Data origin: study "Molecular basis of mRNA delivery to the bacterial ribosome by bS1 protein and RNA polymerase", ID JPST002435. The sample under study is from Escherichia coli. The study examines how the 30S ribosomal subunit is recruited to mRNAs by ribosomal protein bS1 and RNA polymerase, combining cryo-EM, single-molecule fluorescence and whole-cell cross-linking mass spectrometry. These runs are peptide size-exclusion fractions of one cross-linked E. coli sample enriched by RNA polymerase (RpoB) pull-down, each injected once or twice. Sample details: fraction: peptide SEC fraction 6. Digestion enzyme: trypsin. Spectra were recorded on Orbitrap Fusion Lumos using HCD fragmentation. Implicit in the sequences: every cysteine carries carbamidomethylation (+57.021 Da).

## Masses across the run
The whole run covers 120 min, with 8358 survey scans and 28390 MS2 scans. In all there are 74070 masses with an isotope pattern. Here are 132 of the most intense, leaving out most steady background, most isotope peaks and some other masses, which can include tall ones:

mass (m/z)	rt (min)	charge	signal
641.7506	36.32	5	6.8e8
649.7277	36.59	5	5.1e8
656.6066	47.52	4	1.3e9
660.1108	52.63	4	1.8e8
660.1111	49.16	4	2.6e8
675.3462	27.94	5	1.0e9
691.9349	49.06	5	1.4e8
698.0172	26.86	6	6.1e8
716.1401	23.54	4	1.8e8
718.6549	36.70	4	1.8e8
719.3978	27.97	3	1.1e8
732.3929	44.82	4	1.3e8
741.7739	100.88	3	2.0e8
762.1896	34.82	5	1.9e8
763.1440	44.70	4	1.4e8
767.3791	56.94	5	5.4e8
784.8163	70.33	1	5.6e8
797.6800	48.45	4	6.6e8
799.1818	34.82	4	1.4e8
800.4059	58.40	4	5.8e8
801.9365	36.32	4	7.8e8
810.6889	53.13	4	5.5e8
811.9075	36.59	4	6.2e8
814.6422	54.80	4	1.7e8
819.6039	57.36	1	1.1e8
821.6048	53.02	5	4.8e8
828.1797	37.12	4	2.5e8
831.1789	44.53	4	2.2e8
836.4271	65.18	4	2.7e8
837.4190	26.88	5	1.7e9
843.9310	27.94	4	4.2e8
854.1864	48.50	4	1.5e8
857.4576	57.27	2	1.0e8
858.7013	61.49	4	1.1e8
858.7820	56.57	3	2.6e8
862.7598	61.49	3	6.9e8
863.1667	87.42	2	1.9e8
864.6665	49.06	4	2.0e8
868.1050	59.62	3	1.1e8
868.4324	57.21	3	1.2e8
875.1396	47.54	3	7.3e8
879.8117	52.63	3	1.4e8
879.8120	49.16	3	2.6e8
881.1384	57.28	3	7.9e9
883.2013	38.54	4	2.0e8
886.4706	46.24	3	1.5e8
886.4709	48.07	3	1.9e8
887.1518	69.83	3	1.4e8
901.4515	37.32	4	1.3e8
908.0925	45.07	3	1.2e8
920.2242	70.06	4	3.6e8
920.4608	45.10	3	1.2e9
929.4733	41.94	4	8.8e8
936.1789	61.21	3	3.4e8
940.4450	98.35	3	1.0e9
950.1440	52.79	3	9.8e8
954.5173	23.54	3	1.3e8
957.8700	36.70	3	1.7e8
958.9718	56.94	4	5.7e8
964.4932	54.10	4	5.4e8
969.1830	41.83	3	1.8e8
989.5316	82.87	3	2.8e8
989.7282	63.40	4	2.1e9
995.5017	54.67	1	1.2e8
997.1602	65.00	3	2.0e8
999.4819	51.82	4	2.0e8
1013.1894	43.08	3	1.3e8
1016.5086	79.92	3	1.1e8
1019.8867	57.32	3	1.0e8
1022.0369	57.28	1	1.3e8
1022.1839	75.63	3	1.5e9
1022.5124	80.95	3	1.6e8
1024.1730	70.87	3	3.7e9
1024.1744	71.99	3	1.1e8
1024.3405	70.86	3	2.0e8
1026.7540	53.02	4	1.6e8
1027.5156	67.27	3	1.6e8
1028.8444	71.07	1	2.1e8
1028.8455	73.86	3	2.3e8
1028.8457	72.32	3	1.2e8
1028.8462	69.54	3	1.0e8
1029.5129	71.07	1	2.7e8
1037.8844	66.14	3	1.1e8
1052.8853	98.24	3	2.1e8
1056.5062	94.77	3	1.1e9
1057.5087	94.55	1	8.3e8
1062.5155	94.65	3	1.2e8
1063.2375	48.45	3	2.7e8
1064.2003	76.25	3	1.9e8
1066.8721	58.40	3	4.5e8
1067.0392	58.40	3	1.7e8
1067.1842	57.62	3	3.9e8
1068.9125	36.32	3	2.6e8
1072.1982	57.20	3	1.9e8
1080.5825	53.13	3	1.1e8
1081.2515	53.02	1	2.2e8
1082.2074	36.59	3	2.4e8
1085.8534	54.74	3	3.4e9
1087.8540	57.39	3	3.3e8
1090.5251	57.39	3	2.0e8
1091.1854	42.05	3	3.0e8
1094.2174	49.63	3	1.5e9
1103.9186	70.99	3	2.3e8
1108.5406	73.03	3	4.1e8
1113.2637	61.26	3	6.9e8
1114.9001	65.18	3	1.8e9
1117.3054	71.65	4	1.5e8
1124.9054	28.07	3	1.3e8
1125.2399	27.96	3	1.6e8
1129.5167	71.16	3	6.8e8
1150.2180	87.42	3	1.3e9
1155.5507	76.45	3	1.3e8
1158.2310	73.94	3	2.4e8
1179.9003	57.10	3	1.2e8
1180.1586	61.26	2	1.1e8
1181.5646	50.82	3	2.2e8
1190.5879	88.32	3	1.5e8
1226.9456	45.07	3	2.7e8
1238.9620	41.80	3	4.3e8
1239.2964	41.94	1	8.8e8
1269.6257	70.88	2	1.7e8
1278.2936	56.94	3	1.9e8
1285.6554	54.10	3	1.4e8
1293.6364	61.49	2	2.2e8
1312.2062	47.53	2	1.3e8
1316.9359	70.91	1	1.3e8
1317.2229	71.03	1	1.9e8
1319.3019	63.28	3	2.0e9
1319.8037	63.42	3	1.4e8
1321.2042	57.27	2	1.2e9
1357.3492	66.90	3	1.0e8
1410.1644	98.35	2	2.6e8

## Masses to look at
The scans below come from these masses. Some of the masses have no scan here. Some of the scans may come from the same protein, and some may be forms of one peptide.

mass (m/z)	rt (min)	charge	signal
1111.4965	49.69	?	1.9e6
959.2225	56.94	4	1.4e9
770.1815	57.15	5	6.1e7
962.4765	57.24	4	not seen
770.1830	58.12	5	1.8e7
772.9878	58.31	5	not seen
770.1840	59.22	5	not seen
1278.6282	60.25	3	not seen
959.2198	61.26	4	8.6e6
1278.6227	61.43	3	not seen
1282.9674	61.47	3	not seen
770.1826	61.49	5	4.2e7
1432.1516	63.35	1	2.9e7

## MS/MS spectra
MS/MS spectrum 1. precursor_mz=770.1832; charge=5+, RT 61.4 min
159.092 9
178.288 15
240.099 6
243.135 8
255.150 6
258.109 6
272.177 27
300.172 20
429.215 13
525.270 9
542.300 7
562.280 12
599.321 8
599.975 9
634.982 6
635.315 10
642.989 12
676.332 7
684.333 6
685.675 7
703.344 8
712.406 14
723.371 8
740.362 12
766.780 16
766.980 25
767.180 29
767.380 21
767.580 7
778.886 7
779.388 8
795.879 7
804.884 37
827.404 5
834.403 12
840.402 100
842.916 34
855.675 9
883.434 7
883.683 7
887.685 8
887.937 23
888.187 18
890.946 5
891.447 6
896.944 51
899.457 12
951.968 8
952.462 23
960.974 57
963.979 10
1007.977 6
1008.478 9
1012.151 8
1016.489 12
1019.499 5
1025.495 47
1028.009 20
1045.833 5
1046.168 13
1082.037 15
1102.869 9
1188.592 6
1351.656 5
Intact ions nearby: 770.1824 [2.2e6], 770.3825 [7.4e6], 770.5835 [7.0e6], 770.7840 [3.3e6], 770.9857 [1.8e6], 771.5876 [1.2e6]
Sequence: WLELGLTDEEKQNQLEQLAEQYDELKHE(+14.02)FEK, 40% or WLELGLTDEEKQNQLEQLAEQYDELKHEFE(+14.02)K, 40% or anything else, 20%
The peaks do not settle the modification site.
Marked peaks for the leading candidate:
159.092 9 imm. W
178.288 15 n/a
240.099 6 int. EQ-18
243.135 8 int. LE
255.150 6 n/a
258.109 6 int. EQ
272.177 27 a2
300.172 20 b2
429.215 13 b3
525.270 9 n/a
542.300 7 b4
562.280 12 n/a
599.321 8 b5
599.975 9 n/a
634.982 6 n/a
635.315 10 n/a
642.989 12 n/a
676.332 7 y10^2
684.333 6 n/a
685.675 7 n/a
703.344 8 y5
712.406 14 b6
723.371 8 n/a
740.362 12 y11^2
766.780 16 parent-17^5
766.980 25 parent-17^5+i
767.180 29 parent-17^5+2i
767.380 21 parent-17^5+3i
767.580 7 n/a
778.886 7 b13^2
779.388 8 b13^2+i
795.879 7 y12-18^2
804.884 37 y12^2
827.404 5 n/a
834.403 12 b14-17^2
840.402 100 y13^2
842.916 34 b14^2
855.675 9 n/a
883.434 7 n/a
883.683 7 n/a
887.685 8 n/a
887.937 23 y14-18^2
888.187 18 n/a
890.946 5 b15-17^2
891.447 6 b15-17^2+i
896.944 51 y14^2
899.457 12 b15^2
951.968 8 y15-18^2
952.462 23 y15-17^2
960.974 57 y15^2
963.979 10 b16^2
1007.977 6 n/a
1008.478 9 n/a
1012.151 8 y24^3
1016.489 12 y16-18^2
1019.499 5 b17-17^2
1025.495 47 y16^2
1028.009 20 b17^2
1045.833 5 y25^3
1046.168 13 y25^3+i
1082.037 15 y17^2
1102.869 9 n/a
1188.592 6 y9
1351.656 5 y10

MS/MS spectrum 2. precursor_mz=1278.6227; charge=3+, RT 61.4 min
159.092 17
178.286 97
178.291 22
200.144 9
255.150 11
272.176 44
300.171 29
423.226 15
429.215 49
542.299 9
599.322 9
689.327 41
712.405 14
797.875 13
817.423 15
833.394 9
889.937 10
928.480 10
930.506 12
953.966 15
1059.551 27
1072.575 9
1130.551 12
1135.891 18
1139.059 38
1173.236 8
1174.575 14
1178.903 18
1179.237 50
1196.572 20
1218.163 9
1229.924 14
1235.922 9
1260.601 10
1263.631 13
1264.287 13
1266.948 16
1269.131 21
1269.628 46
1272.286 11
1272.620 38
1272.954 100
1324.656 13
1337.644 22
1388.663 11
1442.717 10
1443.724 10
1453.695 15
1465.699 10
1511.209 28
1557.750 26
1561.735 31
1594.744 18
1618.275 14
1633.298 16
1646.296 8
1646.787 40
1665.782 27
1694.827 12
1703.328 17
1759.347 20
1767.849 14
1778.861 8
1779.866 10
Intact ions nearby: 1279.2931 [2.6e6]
Sequence: WLELGLTDEEKQN(+0.98)QLEQLAEQYDELKHEFEK, 98%
Marked peaks:
159.092 17 imm. W
178.286 97 n/a
178.291 22 n/a
200.144 9 n/a
255.150 11 n/a
272.176 44 a2
300.171 29 b2
423.226 15 y3
429.215 49 b3
542.299 9 b4
599.322 9 b5
689.327 41 y5
712.405 14 b6
797.875 13 y12^2
817.423 15 y6
833.394 9 y13^2
889.937 10 y14^2
928.480 10 b8
930.506 12 y7
953.966 15 y15^2
1059.551 27 y8
1072.575 9 n/a
1130.551 12 y18-17^2
1135.891 18 y28^3
1139.059 38 y18^2
1173.236 8 n/a
1174.575 14 y9
1178.903 18 y29^3
1179.237 50 y29^3+i
1196.572 20 y19^2
1218.163 9 n/a
1229.924 14 n/a
1235.922 9 n/a
1260.601 10 y20^2
1263.631 13 n/a
1264.287 13 n/a
1266.948 16 n/a
1269.131 21 n/a
1269.628 46 n/a
1272.286 11 n/a
1272.620 38 parent-18^3
1272.954 100 parent-17^3
1324.656 13 y21^2
1337.644 22 y10
1388.663 11 n/a
1442.717 10 b12
1443.724 10 b12+i
1453.695 15 y23^2
1465.699 10 y11
1511.209 28 y24^2
1557.750 26 b13
1561.735 31 y25^2
1594.744 18 y12
1618.275 14 y26^2
1633.298 16 b27-17^2
1646.296 8 n/a
1646.787 40 y27^2
1665.782 27 y13
1694.827 12 y28-17^2
1703.328 17 y28^2
1759.347 20 y29-17^2
1767.849 14 y29^2
1778.861 8 y14
1779.866 10 b29^2

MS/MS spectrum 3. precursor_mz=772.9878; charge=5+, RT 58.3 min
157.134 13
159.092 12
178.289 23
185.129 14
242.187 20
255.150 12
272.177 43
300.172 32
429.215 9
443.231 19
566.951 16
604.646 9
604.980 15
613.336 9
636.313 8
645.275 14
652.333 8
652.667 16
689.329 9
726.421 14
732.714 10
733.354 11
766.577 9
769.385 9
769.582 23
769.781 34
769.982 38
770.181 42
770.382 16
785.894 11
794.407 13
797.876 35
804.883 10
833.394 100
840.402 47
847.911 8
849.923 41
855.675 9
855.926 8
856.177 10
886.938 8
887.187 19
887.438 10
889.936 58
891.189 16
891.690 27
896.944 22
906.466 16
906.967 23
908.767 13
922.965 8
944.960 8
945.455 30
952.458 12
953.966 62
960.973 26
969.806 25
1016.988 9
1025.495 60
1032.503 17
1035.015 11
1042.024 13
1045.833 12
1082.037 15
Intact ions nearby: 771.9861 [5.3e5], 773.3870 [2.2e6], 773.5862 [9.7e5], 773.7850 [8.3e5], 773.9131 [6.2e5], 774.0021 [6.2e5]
Sequence: WLE(+14.02)LGLTDEEKQNQLE(+14.02)QLAEQYDELKHEFEK, 20% or WLE(+14.02)LGLTDEEKQNQLEQLAE(+14.02)QYDELKHEFEK, 15% or anything else, 65%
The peaks do not settle the modification site.
Marked peaks for the leading candidate:
157.134 13 int. LA-28
159.092 12 imm. W
178.289 23 n/a
185.129 14 int. LA
242.187 20 int. LK
255.150 12 n/a
272.177 43 a2
300.172 32 b2
429.215 9 n/a
443.231 19 b3
566.951 16 n/a
604.646 9 n/a
604.980 15 n/a
613.336 9 b5
636.313 8 y15^3
645.275 14 n/a
652.333 8 n/a
652.667 16 n/a
689.329 9 y5
726.421 14 b6
732.714 10 n/a
733.354 11 y11^2
766.577 9 n/a
769.385 9 parent-18^5
769.582 23 parent-17^5
769.781 34 parent-17^5+i
769.982 38 parent-17^5+2i
770.181 42 parent-17^5+3i
770.382 16 n/a
785.894 11 b13^2
794.407 13 n/a
797.876 35 y12^2
804.883 10 n/a
833.394 100 y13^2
840.402 47 n/a
847.911 8 n/a
849.923 41 b14^2
855.675 9 n/a
855.926 8 n/a
856.177 10 n/a
886.938 8 n/a
887.187 19 n/a
887.438 10 n/a
889.936 58 y14^2
891.189 16 n/a
891.690 27 n/a
896.944 22 n/a
906.466 16 b15^2
906.967 23 b15^2+i
908.767 13 n/a
922.965 8 n/a
944.960 8 y15-18^2
945.455 30 y15-17^2
952.458 12 n/a
953.966 62 y15^2
960.973 26 n/a
969.806 25 n/a
1016.988 9 y16-17^2
1025.495 60 y16^2
1032.503 17 n/a
1035.015 11 n/a
1042.024 13 b17^2
1045.833 12 y25^3
1082.037 15 y17^2

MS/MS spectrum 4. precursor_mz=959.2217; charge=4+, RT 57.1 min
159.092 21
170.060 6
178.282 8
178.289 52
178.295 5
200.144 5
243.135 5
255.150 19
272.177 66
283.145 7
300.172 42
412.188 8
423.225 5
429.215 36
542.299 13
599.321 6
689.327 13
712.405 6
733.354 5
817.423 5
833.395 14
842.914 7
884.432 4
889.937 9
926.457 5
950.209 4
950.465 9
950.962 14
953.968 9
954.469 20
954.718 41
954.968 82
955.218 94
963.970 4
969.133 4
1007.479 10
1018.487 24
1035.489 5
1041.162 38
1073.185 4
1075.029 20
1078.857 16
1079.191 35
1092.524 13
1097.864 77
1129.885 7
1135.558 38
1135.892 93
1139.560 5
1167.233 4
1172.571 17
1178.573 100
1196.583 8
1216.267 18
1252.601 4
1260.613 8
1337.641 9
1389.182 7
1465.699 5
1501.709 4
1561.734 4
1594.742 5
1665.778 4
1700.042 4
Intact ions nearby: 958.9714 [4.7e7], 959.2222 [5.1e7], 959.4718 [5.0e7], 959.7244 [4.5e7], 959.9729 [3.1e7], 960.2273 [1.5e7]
Sequence: WLELGLTDEEKQNQLEQLAEQYDELKHEFEK via the M+1 peak, 70% or WLELGLTDEEKQN(+0.98)QLEQLAEQYDELKHEFEK, 10% or WLELGLTDEEKQNQ(+0.98)LEQLAEQYDELKHEFEK, 5% or anything else, 15%
Marked peaks for the leading candidate:
159.092 21 imm. W
170.060 6 n/a
178.282 8 n/a
178.289 52 n/a
178.295 5 n/a
200.144 5 n/a
243.135 5 int. LE
255.150 19 n/a
272.177 66 a2
283.145 7 n/a
300.172 42 b2
412.188 8 n/a
423.225 5 y3
429.215 36 b3
542.299 13 b4
599.321 6 b5
689.327 13 y5
712.405 6 b6
733.354 5 y11^2
817.423 5 y6
833.395 14 y13^2
842.914 7 b14^2
884.432 4 n/a
889.937 9 y14^2
926.457 5 n/a
950.209 4 n/a
950.465 9 n/a
950.962 14 n/a
953.968 9 y15^2
954.469 20 parent-18^4
954.718 41 parent-17^4
954.968 82 b16-18^2
955.218 94 n/a
963.970 4 b16^2
969.133 4 y23^3
1007.479 10 y24^3
1018.487 24 y16^2
1035.489 5 n/a
1041.162 38 y25^3
1073.185 4 n/a
1075.029 20 y17^2
1078.857 16 y26^3
1079.191 35 y26^3+i
1092.524 13 n/a
1097.864 77 y27^3
1129.885 7 n/a
1135.558 38 y28^3
1135.892 93 y28^3+i
1139.560 5 n/a
1167.233 4 n/a
1172.571 17 n/a
1178.573 100 y29^3
1196.583 8 n/a
1216.267 18 y30^3
1252.601 4 n/a
1260.613 8 n/a
1337.641 9 y10
1389.182 7 n/a
1465.699 5 y11
1501.709 4 y24-18^2
1561.734 4 n/a
1594.742 5 y12
1665.778 4 y13
1700.042 4 n/a

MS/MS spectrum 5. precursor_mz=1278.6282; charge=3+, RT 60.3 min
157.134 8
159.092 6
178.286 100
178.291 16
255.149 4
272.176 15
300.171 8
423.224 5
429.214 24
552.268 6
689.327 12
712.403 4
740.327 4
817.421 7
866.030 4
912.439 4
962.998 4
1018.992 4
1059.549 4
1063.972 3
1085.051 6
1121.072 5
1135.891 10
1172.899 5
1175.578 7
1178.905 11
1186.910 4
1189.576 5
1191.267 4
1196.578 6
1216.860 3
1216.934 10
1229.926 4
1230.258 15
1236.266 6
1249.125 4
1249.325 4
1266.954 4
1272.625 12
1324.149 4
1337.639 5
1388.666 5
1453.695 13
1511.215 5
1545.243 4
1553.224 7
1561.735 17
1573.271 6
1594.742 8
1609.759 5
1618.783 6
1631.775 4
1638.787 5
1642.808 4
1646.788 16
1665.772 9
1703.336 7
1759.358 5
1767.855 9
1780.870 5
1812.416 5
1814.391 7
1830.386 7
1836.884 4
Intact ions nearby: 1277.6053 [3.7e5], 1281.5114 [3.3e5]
Sequence: WLELGLTDEEKQNQLEQ(+0.98)LAEQYDELKHEFEK, 35% or WLELGLTDEEKQN(+0.98)QLEQLAEQYDELKHEFEK, 35% or WLELGLTDEEKQNQ(+0.98)LEQLAEQYDELKHEFEK, 15%
The peaks do not settle the modification site.
Marked peaks for the leading candidate:
157.134 8 n/a
159.092 6 imm. W
178.286 100 n/a
178.291 16 n/a
255.149 4 n/a
272.176 15 a2
300.171 8 b2
423.224 5 y3
429.214 24 b3
552.268 6 y4
689.327 12 y5
712.403 4 b6
740.327 4 n/a
817.421 7 y6
866.030 4 n/a
912.439 4 n/a
962.998 4 n/a
1018.992 4 y16^2
1059.549 4 y8
1063.972 3 n/a
1085.051 6 b18^2
1121.072 5 n/a
1135.891 10 y28^3
1172.899 5 n/a
1175.578 7 n/a
1178.905 11 y29^3
1186.910 4 n/a
1189.576 5 n/a
1191.267 4 n/a
1196.578 6 y19^2
1216.860 3 n/a
1216.934 10 n/a
1229.926 4 n/a
1230.258 15 n/a
1236.266 6 n/a
1249.125 4 b21^2
1249.325 4 n/a
1266.954 4 n/a
1272.625 12 parent-18^3
1324.149 4 n/a
1337.639 5 y10
1388.666 5 n/a
1453.695 13 y23^2
1511.215 5 y24^2
1545.243 4 n/a
1553.224 7 y25-17^2
1561.735 17 y25^2
1573.271 6 b26^2
1594.742 8 y12
1609.759 5 y26-17^2
1618.783 6 n/a
1631.775 4 n/a
1638.787 5 n/a
1642.808 4 n/a
1646.788 16 y27^2
1665.772 9 y13
1703.336 7 y28^2
1759.358 5 y29-17^2
1767.855 9 y29^2
1780.870 5 b15-17
1812.416 5 n/a
1814.391 7 n/a
1830.386 7 n/a
1836.884 4 n/a

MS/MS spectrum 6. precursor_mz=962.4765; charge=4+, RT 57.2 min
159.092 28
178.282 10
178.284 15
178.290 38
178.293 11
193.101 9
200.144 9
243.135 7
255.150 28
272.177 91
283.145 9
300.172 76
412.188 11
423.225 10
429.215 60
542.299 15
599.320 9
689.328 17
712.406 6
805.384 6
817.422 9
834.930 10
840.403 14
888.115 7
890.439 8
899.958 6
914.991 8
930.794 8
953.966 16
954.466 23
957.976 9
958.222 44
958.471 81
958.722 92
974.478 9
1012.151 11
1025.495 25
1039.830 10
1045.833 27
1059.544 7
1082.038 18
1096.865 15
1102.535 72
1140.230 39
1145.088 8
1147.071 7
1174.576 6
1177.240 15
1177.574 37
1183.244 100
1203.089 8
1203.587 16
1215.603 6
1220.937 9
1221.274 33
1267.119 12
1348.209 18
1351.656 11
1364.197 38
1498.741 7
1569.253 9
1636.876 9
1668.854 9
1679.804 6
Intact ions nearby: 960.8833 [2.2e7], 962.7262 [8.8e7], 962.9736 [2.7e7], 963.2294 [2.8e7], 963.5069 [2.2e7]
Sequence: none found

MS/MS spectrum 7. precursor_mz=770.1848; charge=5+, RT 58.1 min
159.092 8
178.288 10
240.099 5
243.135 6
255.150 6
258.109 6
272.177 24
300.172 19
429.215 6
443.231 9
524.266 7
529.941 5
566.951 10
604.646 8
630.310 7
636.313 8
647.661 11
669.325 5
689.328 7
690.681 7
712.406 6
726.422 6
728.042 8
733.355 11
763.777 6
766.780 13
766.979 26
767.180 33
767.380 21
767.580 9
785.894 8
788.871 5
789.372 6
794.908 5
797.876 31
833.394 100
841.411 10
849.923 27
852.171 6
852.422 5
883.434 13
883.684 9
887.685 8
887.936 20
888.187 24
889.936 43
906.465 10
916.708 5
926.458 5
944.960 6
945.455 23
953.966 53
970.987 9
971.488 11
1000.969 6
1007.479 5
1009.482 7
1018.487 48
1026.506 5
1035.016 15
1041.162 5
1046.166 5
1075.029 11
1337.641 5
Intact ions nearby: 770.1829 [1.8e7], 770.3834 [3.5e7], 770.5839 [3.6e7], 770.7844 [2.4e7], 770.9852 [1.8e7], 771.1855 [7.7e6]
Sequence: no peptide assigned

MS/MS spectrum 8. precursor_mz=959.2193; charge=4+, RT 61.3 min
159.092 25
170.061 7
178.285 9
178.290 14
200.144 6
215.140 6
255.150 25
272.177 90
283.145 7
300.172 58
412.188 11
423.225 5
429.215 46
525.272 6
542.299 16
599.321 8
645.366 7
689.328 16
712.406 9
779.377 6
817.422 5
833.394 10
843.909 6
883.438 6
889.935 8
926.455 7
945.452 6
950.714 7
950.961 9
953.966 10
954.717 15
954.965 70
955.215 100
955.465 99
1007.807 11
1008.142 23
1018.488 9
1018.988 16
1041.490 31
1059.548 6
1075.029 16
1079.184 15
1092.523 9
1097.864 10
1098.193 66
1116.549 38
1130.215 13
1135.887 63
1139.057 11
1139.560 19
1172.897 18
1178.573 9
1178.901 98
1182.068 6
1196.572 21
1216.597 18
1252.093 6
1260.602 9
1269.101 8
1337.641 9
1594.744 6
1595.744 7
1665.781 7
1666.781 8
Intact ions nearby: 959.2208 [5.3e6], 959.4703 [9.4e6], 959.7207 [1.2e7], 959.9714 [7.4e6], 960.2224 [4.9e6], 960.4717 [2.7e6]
The same neutral mass as scan 2, in a different charge state and at about the same time. Recurring here: scan 2's y13^2, y14^2, y15^2, y18^2, y19^2, y20^2, y28^3 and y29^3.
Sequence: WLELGLTDEEKQN(+0.98)QLEQLAEQYDELKHEFEK, 90% or WLELGLTDEEKQNQ(+0.98)LEQLAEQYDELKHEFEK, 5%
The peaks do not settle the modification site.
Marked peaks for the leading candidate:
159.092 25 imm. W
170.061 7 n/a
178.285 9 n/a
178.290 14 n/a
200.144 6 n/a
215.140 6 int. LT
255.150 25 n/a
272.177 90 a2
283.145 7 n/a
300.172 58 b2
412.188 11 n/a
423.225 5 y3
429.215 46 b3
525.272 6 n/a
542.299 16 b4
599.321 8 b5
645.366 7 n/a
689.328 16 y5
712.406 9 b6
779.377 6 b13^2
817.422 5 y6
833.394 10 y13^2
843.909 6 n/a
883.438 6 y21^3
889.935 8 y14^2
926.455 7 y22^3
945.452 6 y15-17^2
950.714 7 n/a
950.961 9 n/a
953.966 10 y15^2
954.717 15 parent-18^4
954.965 70 parent-17^4
955.215 100 parent-17^4+i
955.465 99 b16-18^2
1007.807 11 y24^3
1008.142 23 y24^3+i
1018.488 9 y16^2
1018.988 16 y16^2+i
1041.490 31 y25^3
1059.548 6 y8
1075.029 16 y17^2
1079.184 15 y26^3
1092.523 9 n/a
1097.864 10 n/a
1098.193 66 y27^3
1116.549 38 n/a
1130.215 13 n/a
1135.887 63 y28^3
1139.057 11 y18^2
1139.560 19 y18^2+i
1172.897 18 n/a
1178.573 9 n/a
1178.901 98 y29^3
1182.068 6 n/a
1196.572 21 y19^2
1216.597 18 y30^3
1252.093 6 y20-17^2
1260.602 9 y20^2
1269.101 8 n/a
1337.641 9 y10
1594.744 6 y12
1595.744 7 y12+i
1665.781 7 y13
1666.781 8 y13+i

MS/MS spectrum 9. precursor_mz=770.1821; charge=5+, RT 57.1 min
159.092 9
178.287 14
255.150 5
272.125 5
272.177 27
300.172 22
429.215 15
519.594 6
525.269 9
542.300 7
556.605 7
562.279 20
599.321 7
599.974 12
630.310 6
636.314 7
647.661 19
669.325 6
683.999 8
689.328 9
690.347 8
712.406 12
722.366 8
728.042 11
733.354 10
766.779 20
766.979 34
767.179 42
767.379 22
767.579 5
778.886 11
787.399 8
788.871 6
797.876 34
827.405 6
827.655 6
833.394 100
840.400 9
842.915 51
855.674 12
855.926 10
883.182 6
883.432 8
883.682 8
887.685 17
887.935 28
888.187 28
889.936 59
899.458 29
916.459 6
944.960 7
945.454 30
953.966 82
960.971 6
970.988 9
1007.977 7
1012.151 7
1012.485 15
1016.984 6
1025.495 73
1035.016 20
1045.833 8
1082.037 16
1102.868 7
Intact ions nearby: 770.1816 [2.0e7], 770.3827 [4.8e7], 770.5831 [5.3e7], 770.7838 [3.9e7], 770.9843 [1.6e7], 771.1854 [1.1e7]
Against scan 8, the neutral mass is about 13.03 Da heavier. The peaks in common include that scan's b3, b4, b5, b6, y5, y13^2, y14^2 and y15^2. Shifted by that mass, divided by the ion's charge: scan 8's y24^3 to 1012.151, y25^3 to 1045.833.
Sequence: WLELGLTDEEKQNQLE(+14.02)QLAEQYDELKHEFEK, 90%
Marked peaks:
159.092 9 imm. W
178.287 14 n/a
255.150 5 n/a
272.125 5 int. E(+14.02)Q
272.177 27 a2
300.172 22 b2
429.215 15 b3
519.594 6 n/a
525.269 9 n/a
542.300 7 b4
556.605 7 n/a
562.279 20 n/a
599.321 7 b5
599.974 12 n/a
630.310 6 n/a
636.314 7 y15^3
647.661 19 n/a
669.325 6 y10^2
683.999 8 y16^3
689.328 9 y5
690.347 8 n/a
712.406 12 b6
722.366 8 n/a
728.042 11 n/a
733.354 10 y11^2
766.779 20 parent-17^5
766.979 34 parent-17^5+i
767.179 42 parent-17^5+2i
767.379 22 parent-17^5+3i
767.579 5 n/a
778.886 11 b13^2
787.399 8 n/a
788.871 6 y12-18^2
797.876 34 y12^2
827.405 6 n/a
827.655 6 n/a
833.394 100 y13^2
840.400 9 n/a
842.915 51 b14^2
855.674 12 n/a
855.926 10 n/a
883.182 6 n/a
883.432 8 n/a
883.682 8 n/a
887.685 17 n/a
887.935 28 n/a
888.187 28 n/a
889.936 59 y14^2
899.458 29 b15^2
916.459 6 n/a
944.960 7 y15-18^2
945.454 30 y15-17^2
953.966 82 y15^2
960.971 6 n/a
970.988 9 b16^2
1007.977 7 n/a
1012.151 7 y24^3
1012.485 15 y24^3+i
1016.984 6 y16-17^2
1025.495 73 y16^2
1035.016 20 b17^2
1045.833 8 y25^3
1082.037 16 y17^2
1102.868 7 n/a

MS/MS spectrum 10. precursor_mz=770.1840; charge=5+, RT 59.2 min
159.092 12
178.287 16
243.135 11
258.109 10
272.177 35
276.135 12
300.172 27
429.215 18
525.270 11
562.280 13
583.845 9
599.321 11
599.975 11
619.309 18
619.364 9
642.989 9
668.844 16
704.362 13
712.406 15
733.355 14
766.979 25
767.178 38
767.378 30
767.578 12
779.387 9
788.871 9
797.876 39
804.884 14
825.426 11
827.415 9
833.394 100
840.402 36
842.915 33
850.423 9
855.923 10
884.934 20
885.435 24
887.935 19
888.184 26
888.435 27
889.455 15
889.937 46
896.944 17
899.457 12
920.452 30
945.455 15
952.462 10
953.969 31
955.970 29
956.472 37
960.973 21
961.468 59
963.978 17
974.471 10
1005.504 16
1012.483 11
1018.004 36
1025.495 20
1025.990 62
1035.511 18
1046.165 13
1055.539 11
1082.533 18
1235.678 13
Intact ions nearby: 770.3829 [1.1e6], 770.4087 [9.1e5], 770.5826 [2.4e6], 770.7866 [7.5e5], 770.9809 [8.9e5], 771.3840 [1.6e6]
Sequence: no reliable match

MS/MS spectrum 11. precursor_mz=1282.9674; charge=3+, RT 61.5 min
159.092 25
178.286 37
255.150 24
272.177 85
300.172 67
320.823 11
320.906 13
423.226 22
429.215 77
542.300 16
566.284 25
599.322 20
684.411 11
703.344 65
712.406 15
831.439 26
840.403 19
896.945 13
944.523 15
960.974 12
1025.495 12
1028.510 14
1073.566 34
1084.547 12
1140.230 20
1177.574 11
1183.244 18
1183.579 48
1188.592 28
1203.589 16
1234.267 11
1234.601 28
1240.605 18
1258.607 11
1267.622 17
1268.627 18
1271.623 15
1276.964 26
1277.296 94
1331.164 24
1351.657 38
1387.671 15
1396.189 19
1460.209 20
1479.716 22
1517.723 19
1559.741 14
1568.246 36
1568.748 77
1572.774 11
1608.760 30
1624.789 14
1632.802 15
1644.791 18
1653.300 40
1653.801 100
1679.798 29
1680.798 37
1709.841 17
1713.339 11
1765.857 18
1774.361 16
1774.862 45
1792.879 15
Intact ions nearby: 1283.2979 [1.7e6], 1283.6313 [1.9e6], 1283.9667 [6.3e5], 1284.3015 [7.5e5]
Same neutral mass as scan 9, in a different charge state, but 4 min later. A modification may sit on another residue here, which would move the fragments between the two sites. Shared peaks include scan 9's b2, b3, b4, b5, b6 and y16^2.
Sequence: WLELGLTDEEKQNQLEQLAEQYDELKHE(+14.02)FEK, 85% or anything else, 15%
Marked peaks:
159.092 25 imm. W
178.286 37 n/a
255.150 24 n/a
272.177 85 a2
300.172 67 b2
320.823 11 n/a
320.906 13 n/a
423.226 22 y3
429.215 77 b3
542.300 16 b4
566.284 25 y4
599.322 20 b5
684.411 11 a6
703.344 65 y5
712.406 15 b6
831.439 26 y6
840.403 19 y13^2
896.945 13 y14^2
944.523 15 y7
960.974 12 y15^2
1025.495 12 y16^2
1028.510 14 n/a
1073.566 34 y8
1084.547 12 b18^2
1140.230 20 y28^3
1177.574 11 n/a
1183.244 18 y29^3
1183.579 48 y29^3+i
1188.592 28 y9
1203.589 16 n/a
1234.267 11 n/a
1234.601 28 n/a
1240.605 18 n/a
1258.607 11 y20-17^2
1267.622 17 n/a
1268.627 18 n/a
1271.623 15 n/a
1276.964 26 parent-18^3
1277.296 94 parent-17^3
1331.164 24 y21^2
1351.657 38 y10
1387.671 15 b23^2
1396.189 19 n/a
1460.209 20 y23^2
1479.716 22 y11
1517.723 19 y24^2
1559.741 14 y25-17^2
1568.246 36 y25^2
1568.748 77 y25^2+i
1572.774 11 b26^2
1608.760 30 y12
1624.789 14 y26^2
1632.802 15 b27-17^2
1644.791 18 y27-17^2
1653.300 40 y27^2
1653.801 100 y27^2+i
1679.798 29 y13
1680.798 37 y13+i
1709.841 17 y28^2
1713.339 11 n/a
1765.857 18 y29-17^2
1774.361 16 y29^2
1774.862 45 y14-18
1792.879 15 y14

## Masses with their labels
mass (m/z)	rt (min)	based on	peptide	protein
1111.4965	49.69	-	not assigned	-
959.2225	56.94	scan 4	WLELGLTDEEKQNQLEQLAEQYDELKHEFEK via the M+1 peak (modification uncertain)	rpoB
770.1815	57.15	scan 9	WLELGLTDEEKQNQLE(+14.02)QLAEQYDELKHEFEK	rpoB
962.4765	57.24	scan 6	not assigned	-
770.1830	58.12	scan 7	not assigned	-
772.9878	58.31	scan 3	WLE(+14.02)LGLTDEEKQNQLE(+14.02)QLAEQYDELKHEFEK (only a guess)	rpoB, if the peptide is right
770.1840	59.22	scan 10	not assigned	-
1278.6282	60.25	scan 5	WLELGLTDEEKQNQLEQ(+0.98)LAEQYDELKHEFEK (site uncertain)	rpoB
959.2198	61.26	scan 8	WLELGLTDEEKQN(+0.98)QLEQLAEQYDELKHEFEK (site uncertain)	rpoB
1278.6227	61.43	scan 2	WLELGLTDEEKQN(+0.98)QLEQLAEQYDELKHEFEK	rpoB
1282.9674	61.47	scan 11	WLELGLTDEEKQNQLEQLAEQYDELKHE(+14.02)FEK	rpoB
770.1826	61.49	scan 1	WLELGLTDEEKQNQLEQLAEQYDELKHE(+14.02)FEK (site uncertain)	rpoB
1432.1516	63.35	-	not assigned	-